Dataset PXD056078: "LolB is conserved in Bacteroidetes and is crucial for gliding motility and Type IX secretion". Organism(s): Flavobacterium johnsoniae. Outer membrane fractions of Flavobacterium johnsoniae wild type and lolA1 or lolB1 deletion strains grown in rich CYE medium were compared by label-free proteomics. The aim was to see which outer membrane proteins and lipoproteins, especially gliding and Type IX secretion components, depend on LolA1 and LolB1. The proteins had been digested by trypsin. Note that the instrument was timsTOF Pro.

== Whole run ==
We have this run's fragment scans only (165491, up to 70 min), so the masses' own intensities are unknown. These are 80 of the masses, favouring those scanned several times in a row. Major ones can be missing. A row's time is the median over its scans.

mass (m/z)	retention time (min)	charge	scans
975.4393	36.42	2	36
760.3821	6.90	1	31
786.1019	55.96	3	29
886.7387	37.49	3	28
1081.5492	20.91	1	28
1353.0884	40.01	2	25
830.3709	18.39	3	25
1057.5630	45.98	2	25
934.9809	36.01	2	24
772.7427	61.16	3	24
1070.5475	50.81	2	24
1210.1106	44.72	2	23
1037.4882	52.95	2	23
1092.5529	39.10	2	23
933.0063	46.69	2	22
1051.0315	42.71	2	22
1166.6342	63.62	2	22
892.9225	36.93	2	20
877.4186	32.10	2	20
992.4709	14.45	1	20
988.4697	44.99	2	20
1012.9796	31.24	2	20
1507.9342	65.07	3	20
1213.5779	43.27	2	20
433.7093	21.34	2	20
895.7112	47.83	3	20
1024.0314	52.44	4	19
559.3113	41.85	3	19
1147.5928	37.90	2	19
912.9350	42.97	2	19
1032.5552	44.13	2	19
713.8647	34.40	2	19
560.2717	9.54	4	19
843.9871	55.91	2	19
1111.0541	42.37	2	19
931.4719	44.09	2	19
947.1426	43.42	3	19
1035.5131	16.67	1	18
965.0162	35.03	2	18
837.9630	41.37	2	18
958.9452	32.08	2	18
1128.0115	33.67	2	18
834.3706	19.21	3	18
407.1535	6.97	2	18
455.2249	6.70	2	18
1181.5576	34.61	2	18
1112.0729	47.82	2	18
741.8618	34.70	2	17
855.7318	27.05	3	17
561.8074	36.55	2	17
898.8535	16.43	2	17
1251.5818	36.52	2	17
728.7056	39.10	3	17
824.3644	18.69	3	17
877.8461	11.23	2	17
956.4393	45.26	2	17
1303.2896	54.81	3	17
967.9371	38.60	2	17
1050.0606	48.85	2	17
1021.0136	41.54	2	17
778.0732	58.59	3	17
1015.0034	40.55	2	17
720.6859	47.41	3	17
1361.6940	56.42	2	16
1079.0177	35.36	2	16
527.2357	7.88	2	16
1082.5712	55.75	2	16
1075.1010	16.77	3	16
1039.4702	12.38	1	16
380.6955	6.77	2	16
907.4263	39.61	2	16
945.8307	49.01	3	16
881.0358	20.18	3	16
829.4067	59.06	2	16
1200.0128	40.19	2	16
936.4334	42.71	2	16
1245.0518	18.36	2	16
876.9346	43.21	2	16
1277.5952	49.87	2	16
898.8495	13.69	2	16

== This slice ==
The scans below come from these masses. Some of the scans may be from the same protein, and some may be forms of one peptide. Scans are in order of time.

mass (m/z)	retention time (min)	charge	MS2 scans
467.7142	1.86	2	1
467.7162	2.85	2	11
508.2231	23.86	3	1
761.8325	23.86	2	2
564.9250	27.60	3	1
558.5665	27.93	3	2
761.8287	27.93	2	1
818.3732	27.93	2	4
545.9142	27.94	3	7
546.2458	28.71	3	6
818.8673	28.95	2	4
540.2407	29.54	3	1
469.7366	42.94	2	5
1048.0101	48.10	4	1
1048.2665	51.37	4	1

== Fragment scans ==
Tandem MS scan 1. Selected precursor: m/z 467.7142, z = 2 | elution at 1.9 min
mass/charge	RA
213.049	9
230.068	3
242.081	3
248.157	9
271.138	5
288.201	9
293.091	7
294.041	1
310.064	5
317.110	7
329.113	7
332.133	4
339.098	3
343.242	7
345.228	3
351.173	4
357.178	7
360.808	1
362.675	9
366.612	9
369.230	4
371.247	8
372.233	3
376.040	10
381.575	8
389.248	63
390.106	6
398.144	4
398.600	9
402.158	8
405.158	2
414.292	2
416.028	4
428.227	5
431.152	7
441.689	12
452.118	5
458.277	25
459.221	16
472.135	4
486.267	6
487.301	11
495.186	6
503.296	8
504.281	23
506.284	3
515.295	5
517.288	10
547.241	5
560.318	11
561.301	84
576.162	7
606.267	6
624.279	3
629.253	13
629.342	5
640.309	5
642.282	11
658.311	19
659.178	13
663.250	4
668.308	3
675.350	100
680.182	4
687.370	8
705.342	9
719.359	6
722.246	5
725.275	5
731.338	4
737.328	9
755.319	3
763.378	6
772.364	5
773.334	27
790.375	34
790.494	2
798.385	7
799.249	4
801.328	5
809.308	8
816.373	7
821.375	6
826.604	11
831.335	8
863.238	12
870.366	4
Likeliest peptide: GSDNGN(deam)TIR (confidence 0.98)
Protein: Porin (Fjoh_1779, A5FJ03)
Fragment assignments:
mz,ion
675.35,y6
561.30,y5
389.25,y3
790.38,y7
773.33,y7-NH3
504.28,y4
658.31,y6-NH3
288.20,y2
371.25,y3-H2O
431.15,b5
317.11,internal-SDN
486.27,y4-H2O
772.36,y7-H2O
242.08,b3-H2O

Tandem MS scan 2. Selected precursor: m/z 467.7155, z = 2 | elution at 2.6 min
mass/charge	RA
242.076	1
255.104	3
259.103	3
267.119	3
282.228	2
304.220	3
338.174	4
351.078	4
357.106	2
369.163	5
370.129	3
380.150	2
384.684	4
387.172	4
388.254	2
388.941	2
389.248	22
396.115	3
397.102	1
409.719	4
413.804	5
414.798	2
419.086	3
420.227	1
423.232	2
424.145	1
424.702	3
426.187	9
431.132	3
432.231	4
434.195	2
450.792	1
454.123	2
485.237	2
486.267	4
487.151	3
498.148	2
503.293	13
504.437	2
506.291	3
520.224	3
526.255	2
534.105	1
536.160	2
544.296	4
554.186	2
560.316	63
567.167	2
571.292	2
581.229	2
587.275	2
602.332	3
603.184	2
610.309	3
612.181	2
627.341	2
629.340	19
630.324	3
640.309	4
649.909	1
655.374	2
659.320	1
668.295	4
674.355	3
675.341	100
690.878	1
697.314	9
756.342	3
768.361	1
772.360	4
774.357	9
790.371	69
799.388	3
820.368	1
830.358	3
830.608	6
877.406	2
The same precursor as scan 1. A modification may sit on another residue here, which would move the fragments between the two sites. Recurring here: scan 1's y3, y6 and y7.
Likeliest peptide: GSDN(deam)GNTIR (confidence 0.99)
Protein: Porin (Fjoh_1779, A5FJ03)
Fragment assignments:
mz,ion
675.34,y6
790.37,y7
560.32,y5
389.25,y3
503.29,y4
387.17,y7-NH3^2
486.27,y4-NH3
338.17,y6^2
772.36,y7-H2O
877.41,y8
357.11,b4-H2O
242.08,b3-H2O

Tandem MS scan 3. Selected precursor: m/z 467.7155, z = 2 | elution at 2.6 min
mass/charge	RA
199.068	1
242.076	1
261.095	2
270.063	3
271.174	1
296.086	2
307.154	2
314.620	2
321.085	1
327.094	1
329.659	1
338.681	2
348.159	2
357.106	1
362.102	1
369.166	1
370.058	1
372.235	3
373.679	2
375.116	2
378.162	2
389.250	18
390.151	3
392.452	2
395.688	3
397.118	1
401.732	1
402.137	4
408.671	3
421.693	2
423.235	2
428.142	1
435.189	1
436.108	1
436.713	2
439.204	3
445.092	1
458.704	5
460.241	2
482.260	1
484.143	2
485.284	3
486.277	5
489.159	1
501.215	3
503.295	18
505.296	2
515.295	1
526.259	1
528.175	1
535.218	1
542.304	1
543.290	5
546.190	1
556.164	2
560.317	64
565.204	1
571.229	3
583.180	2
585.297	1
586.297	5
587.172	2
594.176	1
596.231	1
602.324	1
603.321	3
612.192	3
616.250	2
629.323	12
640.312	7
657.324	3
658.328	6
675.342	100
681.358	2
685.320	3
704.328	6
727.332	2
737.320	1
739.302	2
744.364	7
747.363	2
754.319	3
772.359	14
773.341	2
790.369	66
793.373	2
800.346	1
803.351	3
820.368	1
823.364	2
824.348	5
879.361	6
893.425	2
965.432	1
Same precursor as scan 2 and at about the same time. The peaks in common include that scan's y3, y4, y5, y6 and y7.
Likeliest peptide: GSDN(deam)GNTIR (confidence 0.99)
Protein: Porin (Fjoh_1779, A5FJ03)
Fragment assignments:
mz,ion
675.34,y6
790.37,y7
560.32,y5
503.30,y4
389.25,y3
772.36,y7-H2O
543.29,y5-NH3
485.28,y4-H2O
395.69,y7^2
439.20,y8^2
773.34,y7-NH3
375.12,b4
329.66,y6-NH3^2
542.30,y5-H2O
271.17,y2-NH3
357.11,b4-H2O
242.08,b3-H2O

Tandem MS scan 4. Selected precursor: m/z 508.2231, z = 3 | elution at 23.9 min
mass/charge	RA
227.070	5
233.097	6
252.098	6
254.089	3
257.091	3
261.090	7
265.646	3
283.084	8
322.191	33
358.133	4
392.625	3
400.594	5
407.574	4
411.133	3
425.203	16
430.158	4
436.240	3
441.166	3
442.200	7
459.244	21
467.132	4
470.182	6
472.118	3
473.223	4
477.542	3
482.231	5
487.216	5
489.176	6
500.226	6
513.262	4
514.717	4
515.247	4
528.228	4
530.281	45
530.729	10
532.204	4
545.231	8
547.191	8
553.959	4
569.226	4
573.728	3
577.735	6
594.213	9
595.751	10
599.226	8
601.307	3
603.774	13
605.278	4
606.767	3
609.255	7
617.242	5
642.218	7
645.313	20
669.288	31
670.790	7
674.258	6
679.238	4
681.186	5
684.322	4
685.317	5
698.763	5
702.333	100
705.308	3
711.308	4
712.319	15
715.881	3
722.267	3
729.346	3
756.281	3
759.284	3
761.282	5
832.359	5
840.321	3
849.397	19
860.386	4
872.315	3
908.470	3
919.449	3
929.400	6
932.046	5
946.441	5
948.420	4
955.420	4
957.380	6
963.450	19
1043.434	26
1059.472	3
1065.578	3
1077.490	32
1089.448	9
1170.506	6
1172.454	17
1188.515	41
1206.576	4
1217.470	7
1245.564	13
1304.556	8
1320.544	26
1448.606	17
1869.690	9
Likeliest peptide: GQMENNFGDAHFR (confidence 0.99)
Protein: Porin (Fjoh_1779, A5FJ03)
Fragment assignments:
mz,ion
702.33,y6
530.28,y4
1188.52,y10-H2O
322.19,y2
1077.49,y9
669.29,y11^2
1320.54,y11-NH3
459.24,y3
645.31,y5
963.45,y8
849.40,y7
1448.61,y12-NH3
425.20,y7^2
603.77,y10^2
530.73,y9-NH3^2
261.09,internal-ME
674.26,b6
489.18,internal-MENN
233.10,internal-ME-CO
685.32,y6-NH3
482.23,y8^2
832.36,y7-NH3
513.26,y4-NH3
473.22,y8-H2O^2
684.32,y6-H2O
1059.47,y9-H2O
265.65,y4^2

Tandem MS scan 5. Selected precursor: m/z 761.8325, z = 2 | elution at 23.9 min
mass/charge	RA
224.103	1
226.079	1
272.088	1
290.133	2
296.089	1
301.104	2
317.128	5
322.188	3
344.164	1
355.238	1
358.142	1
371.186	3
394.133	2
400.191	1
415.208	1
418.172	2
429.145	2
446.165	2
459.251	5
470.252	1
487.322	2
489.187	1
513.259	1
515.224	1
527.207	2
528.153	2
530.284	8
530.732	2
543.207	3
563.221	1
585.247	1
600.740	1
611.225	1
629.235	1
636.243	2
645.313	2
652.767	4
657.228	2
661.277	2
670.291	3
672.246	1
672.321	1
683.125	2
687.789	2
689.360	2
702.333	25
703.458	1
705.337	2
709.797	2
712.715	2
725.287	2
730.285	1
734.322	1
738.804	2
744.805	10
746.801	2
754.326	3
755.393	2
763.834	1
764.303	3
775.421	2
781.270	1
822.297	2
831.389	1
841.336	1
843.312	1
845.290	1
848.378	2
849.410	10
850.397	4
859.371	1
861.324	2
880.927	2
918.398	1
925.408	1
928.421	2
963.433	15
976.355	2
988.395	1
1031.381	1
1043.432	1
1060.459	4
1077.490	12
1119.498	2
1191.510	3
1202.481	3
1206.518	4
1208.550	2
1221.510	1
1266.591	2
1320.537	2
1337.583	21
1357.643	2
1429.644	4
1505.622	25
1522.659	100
Same neutral mass as scan 4, at another charge and at about the same time. Recurring here: that scan's y2, y3, y4, y5, y6, y7, y8 and y9.
Likeliest peptide: GQMENNFGDAHFR (confidence 0.99)
Protein: Porin (Fjoh_1779, A5FJ03)
Fragment assignments:
mz,ion
1522.66,p
702.33,y6
1337.58,y11
963.43,y8
1077.49,y9
849.41,y7
530.28,y4
459.25,y3
317.13,b3
1060.46,y9-NH3
1206.52,y10
322.19,y2
1320.54,y11-NH3
976.36,b9-NH3
657.23,b6-NH3
861.32,b8-NH3
429.15,b4-NH3
446.17,b4
530.73,y9-NH3^2
645.31,y5
513.26,y4-NH3
831.39,y7-H2O

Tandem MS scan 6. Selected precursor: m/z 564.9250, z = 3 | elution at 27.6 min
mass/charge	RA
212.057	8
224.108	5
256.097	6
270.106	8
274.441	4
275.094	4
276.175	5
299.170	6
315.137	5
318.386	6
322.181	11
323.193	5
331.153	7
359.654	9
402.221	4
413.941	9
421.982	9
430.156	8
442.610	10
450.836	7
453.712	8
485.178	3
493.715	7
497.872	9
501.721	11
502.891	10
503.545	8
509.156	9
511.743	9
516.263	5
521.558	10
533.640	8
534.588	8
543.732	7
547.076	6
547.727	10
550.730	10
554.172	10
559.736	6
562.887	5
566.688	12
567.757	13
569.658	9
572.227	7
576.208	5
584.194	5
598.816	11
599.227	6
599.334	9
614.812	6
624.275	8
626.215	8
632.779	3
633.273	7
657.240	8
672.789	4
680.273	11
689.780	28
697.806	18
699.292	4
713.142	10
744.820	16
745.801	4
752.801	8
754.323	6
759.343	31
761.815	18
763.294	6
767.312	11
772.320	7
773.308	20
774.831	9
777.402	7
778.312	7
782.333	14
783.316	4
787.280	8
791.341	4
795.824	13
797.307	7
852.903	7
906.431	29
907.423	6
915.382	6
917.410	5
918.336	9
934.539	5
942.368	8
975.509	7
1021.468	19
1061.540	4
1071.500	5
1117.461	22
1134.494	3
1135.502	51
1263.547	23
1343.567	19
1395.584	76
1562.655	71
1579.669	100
Likeliest peptide: IGQMENNFGDAH(cam)FR (confidence 0.75); something unlisted (confidence 0.25)
Protein: Porin (Fjoh_1779, A5FJ03), if the peptide is right
Fragment assignments:
mz,ion
1579.67,y13
1562.66,y13-NH3
759.34,y6
906.43,y7
1263.55,y10
1117.46,y9-NH3
697.81,y11^2
761.82,y12^2
567.76,y9^2
322.18,y2
501.72,y8-H2O^2
453.71,y7^2
299.17,b3
516.26,y3
1134.49,y9

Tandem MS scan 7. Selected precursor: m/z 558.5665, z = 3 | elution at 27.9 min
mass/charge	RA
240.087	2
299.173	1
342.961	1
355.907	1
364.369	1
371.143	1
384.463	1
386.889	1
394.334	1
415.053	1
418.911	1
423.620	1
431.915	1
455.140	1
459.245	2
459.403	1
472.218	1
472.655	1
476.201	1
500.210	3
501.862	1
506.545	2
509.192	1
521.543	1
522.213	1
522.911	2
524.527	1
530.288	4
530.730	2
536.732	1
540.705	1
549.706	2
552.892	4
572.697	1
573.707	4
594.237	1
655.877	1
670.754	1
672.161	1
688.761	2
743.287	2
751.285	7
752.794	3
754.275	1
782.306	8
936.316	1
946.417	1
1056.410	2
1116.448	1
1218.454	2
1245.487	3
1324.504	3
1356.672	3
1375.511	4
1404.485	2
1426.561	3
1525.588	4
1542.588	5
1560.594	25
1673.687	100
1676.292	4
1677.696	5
Likeliest peptide: IGQMENNFGDAHFR and a calcium ion in place of two protons (+37.947 Da), position not fixed by the fragments (confidence 0.40); something unlisted (confidence 0.60)
Protein: Porin (Fjoh_1779, A5FJ03), if the peptide is right
Fragment assignments:
mz,ion
1673.69,p
1560.59,y13
1542.59,y13-H2O
1375.51,y11
530.29,y4
552.89,p-NH3^3
530.73,y9-NH3^2
743.29,y12-H2O^2
459.25,y3
946.42,y8-NH3
299.17,b3
501.86,y12^3

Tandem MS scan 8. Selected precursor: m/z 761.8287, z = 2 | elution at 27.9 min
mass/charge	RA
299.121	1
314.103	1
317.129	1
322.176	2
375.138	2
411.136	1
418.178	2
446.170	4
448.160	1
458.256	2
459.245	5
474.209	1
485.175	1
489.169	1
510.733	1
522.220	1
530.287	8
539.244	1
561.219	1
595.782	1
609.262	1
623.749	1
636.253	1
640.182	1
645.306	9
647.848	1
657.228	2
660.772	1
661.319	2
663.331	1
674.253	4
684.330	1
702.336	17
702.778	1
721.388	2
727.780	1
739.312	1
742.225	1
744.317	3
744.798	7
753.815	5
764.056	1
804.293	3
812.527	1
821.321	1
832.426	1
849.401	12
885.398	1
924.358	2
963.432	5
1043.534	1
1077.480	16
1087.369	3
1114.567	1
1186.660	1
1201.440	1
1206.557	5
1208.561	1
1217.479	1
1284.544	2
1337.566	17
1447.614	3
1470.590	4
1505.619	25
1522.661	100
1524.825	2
The same neutral mass as scan 4, at another charge, but 4 min later. The peaks in common include scan 4's b6, y3, y4, y5, y6, y7, y8 and y9.
Likeliest peptide: GQMENNFGDAHFR (confidence 0.99)
Protein: Porin (Fjoh_1779, A5FJ03)
Fragment assignments:
mz,ion
702.34,y6
1337.57,y11
1077.48,y9
849.40,y7
645.31,y5
530.29,y4
459.25,y3
963.43,y8
446.17,b4
674.25,b6
804.29,b7-NH3
1447.61,y12-H2O
657.23,b6-NH3
299.12,b3-H2O
317.13,b3
660.77,y11-NH3^2
684.33,y6-H2O
821.32,b7
539.24,y9^2

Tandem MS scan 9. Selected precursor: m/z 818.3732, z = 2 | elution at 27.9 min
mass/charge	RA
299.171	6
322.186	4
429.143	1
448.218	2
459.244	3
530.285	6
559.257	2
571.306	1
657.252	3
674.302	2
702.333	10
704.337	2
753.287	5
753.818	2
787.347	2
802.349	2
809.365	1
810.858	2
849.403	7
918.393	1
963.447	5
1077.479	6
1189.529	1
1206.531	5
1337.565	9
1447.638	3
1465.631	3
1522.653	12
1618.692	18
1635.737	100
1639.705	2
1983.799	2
Compared with scan 5, the neutral mass is about 113.08 Da heavier. The peaks in common include that scan's y3, y4, y6, y7, y8, y9, y10 and y11. Shifted by that mass: that scan's b4 to 559.26 (b5 here).
Likeliest peptide: IGQMENNFGDAHFR (confidence 0.99)
Protein: Porin (Fjoh_1779, A5FJ03)
Fragment assignments:
mz,ion
1635.74,p
1522.65,y13
702.33,y6
1337.57,y11
849.40,y7
299.17,b3
1077.48,y9
530.29,y4
1206.53,y10
963.45,y8
322.19,y2
459.24,y3
1447.64,y12-H2O
1465.63,y12
559.26,b5
787.35,b7
809.37,p-H2O^2

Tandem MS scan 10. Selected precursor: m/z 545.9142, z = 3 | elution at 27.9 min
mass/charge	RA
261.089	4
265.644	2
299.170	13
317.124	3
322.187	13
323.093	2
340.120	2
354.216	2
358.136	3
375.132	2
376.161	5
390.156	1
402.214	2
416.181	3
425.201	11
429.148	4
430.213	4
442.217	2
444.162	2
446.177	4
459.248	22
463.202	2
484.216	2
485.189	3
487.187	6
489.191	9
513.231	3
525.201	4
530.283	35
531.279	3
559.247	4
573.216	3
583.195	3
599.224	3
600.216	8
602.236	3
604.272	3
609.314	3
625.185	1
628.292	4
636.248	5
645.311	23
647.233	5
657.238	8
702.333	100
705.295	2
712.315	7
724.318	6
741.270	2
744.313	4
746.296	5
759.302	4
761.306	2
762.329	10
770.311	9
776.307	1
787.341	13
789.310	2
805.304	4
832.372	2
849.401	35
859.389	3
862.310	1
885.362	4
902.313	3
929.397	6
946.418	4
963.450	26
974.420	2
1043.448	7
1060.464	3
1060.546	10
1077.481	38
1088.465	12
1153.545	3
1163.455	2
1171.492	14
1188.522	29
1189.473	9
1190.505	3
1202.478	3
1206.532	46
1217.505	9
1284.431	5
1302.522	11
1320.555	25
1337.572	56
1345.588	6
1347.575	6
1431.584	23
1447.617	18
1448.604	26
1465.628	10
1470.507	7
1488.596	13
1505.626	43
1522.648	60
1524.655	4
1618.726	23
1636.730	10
The same neutral mass as scan 9, at another charge and at about the same time. The peaks in common include that scan's y6, y7, y8, y9, y10, y11, y12 and y13.
Likeliest peptide: IGQMENNFGDAHFR (confidence 0.99)
Protein: Porin (Fjoh_1779, A5FJ03)
Fragment assignments:
mz,ion
702.33,y6
1522.65,y13
1337.57,y11
1206.53,y10
1505.63,y13-NH3
1077.48,y9
530.28,y4
849.40,y7
1188.52,y10-H2O
1448.60,y12-NH3
963.45,y8
1320.56,y11-NH3
645.31,y5
459.25,y3
1447.62,y12-H2O
322.19,y2
787.34,b7
299.17,b3
425.20,y7^2
1465.63,y12
770.31,b7-NH3
724.32,y12-H2O^2
376.16,internal-NNF
559.25,b5
430.21,b4
261.09,internal-ME
628.29,y5-NH3
946.42,y8-NH3
358.14,internal-ENN
1060.46,y9-NH3
375.13,internal-MEN
832.37,y7-NH3
402.21,a4
442.22,y3-NH3
265.64,y4^2

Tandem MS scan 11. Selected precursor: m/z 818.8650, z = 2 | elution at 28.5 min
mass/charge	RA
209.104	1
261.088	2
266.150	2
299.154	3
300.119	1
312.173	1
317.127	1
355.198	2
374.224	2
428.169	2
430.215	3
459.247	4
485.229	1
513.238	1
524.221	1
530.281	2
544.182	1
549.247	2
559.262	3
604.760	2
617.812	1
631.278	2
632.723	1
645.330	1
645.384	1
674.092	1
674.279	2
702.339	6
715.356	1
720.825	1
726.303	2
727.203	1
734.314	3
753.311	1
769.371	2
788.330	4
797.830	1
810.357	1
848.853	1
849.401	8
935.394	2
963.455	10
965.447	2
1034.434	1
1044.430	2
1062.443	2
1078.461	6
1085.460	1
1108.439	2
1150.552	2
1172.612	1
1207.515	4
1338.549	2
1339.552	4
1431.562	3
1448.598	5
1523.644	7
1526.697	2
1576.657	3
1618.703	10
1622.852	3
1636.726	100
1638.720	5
Compared with scan 9, the neutral mass is about 0.98 Da heavier. Recurring here: scan 9's b5, y3, y4, y6, y7 and y8. Moved by the same mass: that scan's b7 to 788.33, y9 to 1078.46, y10 to 1207.52, y11 to 1338.55, y13 to 1523.64.
Likeliest peptide: IGQMEN(deam)NFGDAHFR (confidence 0.98)
Protein: Porin (Fjoh_1779, A5FJ03)
Fragment assignments:
mz,ion
1636.73,p
963.46,y8
849.40,y7
1523.64,y13
702.34,y6
1078.46,y9
1448.60,y12-H2O
1207.52,y10
788.33,b7
459.25,y3
559.26,b5
430.22,b4
935.39,b8
1338.55,y11
674.28,b6
530.28,y4
810.36,p-NH3^2
753.31,y13-H2O^2
317.13,internal-GQM

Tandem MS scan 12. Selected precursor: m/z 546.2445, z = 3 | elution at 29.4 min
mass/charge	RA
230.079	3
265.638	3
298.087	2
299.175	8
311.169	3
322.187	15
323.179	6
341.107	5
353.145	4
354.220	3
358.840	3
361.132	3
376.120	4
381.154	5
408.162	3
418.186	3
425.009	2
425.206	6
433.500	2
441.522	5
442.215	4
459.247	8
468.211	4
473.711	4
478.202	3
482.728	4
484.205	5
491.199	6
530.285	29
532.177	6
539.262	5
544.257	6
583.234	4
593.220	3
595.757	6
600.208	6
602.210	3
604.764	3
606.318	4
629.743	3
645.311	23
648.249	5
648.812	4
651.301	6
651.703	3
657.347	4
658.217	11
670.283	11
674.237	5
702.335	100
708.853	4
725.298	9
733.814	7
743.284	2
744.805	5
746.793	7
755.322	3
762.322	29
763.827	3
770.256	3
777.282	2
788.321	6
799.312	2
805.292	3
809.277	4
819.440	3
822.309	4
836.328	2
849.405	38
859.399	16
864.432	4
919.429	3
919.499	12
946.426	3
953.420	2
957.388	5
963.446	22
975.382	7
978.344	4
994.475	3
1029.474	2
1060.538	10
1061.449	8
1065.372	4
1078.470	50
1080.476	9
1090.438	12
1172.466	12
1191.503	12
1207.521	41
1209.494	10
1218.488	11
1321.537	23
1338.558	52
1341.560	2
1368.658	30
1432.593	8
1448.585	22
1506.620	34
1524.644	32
Same neutral mass as scan 11, in a different charge state. The peaks in common include that scan's y3, y4, y6, y7, y8, y9, y10 and y11.
Likeliest peptide: IGQMEN(deam)NFGDAHFR (confidence 0.95); IGQMENN(deam)FGDAHFR (confidence 0.05)
Same sequence; the site is what is uncertain.
Protein: Porin (Fjoh_1779, A5FJ03)
Fragment assignments, taking the likeliest candidate:
mz,ion
702.34,y6
1338.56,y11
1078.47,y9
1207.52,y10
849.41,y7
1506.62,y13-NH3
530.29,y4
762.32,y13^2
1321.54,y11-NH3
645.31,y5
963.45,y8
1448.59,y12-H2O
322.19,y2
725.30,y12-NH3^2
299.18,b3
459.25,y3
1061.45,y9-NH3
733.81,y12^2
975.38,b9-NH3
595.76,y10-NH3^2
425.21,y7^2
788.32,b7
381.15,internal-GDAH
473.71,y8-NH3^2
376.12,internal-MEN(deam)
442.22,y3-NH3
230.08,internal-N(deam)N
946.43,y8-NH3

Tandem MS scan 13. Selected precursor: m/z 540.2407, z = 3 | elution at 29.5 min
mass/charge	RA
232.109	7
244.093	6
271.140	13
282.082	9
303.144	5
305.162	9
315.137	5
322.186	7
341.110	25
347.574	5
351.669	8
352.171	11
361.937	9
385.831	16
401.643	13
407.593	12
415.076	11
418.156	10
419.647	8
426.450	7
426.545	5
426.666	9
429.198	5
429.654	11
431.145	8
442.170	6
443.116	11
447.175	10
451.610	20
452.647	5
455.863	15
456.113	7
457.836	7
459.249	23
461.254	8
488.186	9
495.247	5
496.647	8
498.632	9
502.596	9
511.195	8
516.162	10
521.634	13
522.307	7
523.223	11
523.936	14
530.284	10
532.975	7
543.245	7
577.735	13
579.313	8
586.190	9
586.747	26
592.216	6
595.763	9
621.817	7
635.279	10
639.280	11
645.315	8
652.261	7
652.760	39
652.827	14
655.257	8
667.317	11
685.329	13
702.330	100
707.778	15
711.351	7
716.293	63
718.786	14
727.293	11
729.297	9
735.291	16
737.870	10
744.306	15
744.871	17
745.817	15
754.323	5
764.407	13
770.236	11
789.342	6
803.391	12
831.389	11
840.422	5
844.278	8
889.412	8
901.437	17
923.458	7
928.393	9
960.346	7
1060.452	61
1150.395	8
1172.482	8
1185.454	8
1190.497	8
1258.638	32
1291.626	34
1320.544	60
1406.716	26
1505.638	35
Likeliest peptide: IGQMENN(-nh3)FGDAHFR (confidence 0.35); IGQMEN(-nh3)NFGDAHFR (confidence 0.35); something unlisted (confidence 0.30)
Same sequence; the site is what is uncertain.
Protein: Porin (Fjoh_1779, A5FJ03), if the peptide is right
Fragment assignments, taking the likeliest candidate:
mz,ion
702.33,y6
716.29,y12-NH3^2
1060.45,y9
1320.54,y11
1505.64,y13
586.75,y10-NH3^2
341.11,internal-ENN(-nh3)
459.25,y3
744.31,y13-H2O^2
831.39,y7-H2O
530.28,y4
305.16,y2-NH3
928.39,y8-H2O
351.67,y6^2
645.32,y5
1172.48,y10-NH3
652.26,y11-NH3^2
322.19,y2
244.09,internal-GDA

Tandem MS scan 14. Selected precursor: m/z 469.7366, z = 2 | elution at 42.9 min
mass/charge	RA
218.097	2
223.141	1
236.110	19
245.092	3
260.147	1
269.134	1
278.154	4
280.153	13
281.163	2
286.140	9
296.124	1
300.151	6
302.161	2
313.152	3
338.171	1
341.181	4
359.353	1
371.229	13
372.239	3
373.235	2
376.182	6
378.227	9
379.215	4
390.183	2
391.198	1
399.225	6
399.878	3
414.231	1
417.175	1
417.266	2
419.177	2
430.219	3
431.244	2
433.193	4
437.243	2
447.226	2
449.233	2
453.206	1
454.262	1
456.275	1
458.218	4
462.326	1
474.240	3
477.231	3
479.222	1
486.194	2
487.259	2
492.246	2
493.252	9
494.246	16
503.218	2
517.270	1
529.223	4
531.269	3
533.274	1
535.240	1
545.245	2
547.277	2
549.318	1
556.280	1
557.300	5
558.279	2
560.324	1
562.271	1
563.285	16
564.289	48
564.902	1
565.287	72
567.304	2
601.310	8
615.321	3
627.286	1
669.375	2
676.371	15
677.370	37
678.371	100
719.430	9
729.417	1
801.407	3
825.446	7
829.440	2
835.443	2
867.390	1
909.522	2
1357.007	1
Likeliest peptide: DFLADVMK (confidence 0.90)
Protein: Porin (Fjoh_1779, A5FJ03)
Fragment assignments:
mz,ion
563.29,y5
676.37,y6
376.18,b3
278.15,y2
245.09,b2-H2O
474.24,y4-H2O
492.25,y4
447.23,b4

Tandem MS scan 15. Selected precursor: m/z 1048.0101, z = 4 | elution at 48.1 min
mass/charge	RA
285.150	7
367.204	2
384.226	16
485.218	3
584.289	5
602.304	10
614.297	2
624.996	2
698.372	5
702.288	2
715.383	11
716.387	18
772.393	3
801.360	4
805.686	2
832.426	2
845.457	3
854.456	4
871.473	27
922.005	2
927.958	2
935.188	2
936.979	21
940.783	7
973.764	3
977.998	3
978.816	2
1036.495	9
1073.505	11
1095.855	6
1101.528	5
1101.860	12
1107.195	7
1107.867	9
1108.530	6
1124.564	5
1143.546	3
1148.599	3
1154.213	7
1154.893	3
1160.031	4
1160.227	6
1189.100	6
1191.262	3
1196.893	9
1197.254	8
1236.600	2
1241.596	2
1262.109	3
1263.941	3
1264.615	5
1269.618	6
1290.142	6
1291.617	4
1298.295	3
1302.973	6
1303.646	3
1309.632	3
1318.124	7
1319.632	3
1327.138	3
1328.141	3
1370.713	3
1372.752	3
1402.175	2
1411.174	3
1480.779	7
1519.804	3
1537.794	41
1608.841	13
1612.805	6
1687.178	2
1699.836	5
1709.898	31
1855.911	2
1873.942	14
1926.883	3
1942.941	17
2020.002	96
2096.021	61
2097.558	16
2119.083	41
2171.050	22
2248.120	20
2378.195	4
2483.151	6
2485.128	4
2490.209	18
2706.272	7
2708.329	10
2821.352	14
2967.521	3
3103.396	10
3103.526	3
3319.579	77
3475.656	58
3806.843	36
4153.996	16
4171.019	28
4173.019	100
Likeliest peptide: unknown

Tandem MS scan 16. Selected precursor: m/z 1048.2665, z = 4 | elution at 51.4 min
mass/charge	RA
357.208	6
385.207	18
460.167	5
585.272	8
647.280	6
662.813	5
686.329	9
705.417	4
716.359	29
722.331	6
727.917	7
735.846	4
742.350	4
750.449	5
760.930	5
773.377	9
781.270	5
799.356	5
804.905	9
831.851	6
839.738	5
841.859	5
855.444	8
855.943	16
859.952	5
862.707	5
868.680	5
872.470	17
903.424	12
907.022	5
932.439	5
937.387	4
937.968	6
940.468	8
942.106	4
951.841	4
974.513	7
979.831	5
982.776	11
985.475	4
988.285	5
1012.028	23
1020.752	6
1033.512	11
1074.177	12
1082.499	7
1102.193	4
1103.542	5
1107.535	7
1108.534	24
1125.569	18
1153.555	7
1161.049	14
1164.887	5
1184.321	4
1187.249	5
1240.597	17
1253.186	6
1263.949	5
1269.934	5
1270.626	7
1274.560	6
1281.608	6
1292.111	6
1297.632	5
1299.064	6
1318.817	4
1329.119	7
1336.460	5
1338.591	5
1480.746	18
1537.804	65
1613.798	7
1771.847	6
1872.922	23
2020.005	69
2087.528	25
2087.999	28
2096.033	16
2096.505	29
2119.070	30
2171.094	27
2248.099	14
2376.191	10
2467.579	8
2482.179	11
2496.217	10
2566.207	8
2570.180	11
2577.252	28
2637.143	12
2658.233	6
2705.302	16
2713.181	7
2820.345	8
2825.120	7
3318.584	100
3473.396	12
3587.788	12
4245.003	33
Likeliest peptide: NGLVSMLGVTNGNLNQSNEEVFYTAGPNTNTTHSPSILAK (confidence 0.90)
Protein: Porin (Fjoh_1779, A5FJ03)
Fragment assignments:
mz,ion
2020.01,y19
1537.80,y15
2119.07,y20
1872.92,y18
1125.57,b12-H2O
385.21,internal-SPSI
1480.75,y14
1240.60,y35^3
855.94,y17^2 13C
2248.10,y21
804.91,y16^2
855.44,y17^2
585.27,b6-NH3
2820.35,y26
460.17,internal-SNEE

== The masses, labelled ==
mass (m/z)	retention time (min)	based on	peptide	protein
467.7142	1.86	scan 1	GSDNGN(deam)TIR	Porin (A5FJ03)
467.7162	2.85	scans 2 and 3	GSDN(deam)GNTIR	Porin (A5FJ03)
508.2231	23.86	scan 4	GQMENNFGDAHFR	Porin (A5FJ03)
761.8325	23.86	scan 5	GQMENNFGDAHFR	Porin (A5FJ03)
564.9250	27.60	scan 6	IGQMENNFGDAH(cam)FR (uncertain)	Porin (A5FJ03), if the peptide is right
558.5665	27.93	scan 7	IGQMENNFGDAHFR plus a calcium ion in place of two protons (+37.947 Da), site not determined (only a guess)	Porin (A5FJ03), if the peptide is right
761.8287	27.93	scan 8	GQMENNFGDAHFR	Porin (A5FJ03)
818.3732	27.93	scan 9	IGQMENNFGDAHFR	Porin (A5FJ03)
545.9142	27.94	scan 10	IGQMENNFGDAHFR	Porin (A5FJ03)
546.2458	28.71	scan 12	IGQMEN(deam)NFGDAHFR (site uncertain)	Porin (A5FJ03)
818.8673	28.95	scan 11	IGQMEN(deam)NFGDAHFR	Porin (A5FJ03)
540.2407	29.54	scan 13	IGQMENN(-nh3)FGDAHFR (only a guess)	Porin (A5FJ03), if the peptide is right
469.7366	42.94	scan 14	DFLADVMK	Porin (A5FJ03)
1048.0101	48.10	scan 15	unknown	-
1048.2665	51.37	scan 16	NGLVSMLGVTNGNLNQSNEEVFYTAGPNTNTTHSPSILAK	Porin (A5FJ03)

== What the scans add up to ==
- Scans 1, 2, 3, 4, 5, 8, 9, 10, 11, 12, 14 and 16: 5 peptides of Porin (Fjoh_1779, A5FJ03). These scans cover residues 155-162, 168-190 and 215-254 of its 483 residues. Scans 6, 7 and 13 may belong here too.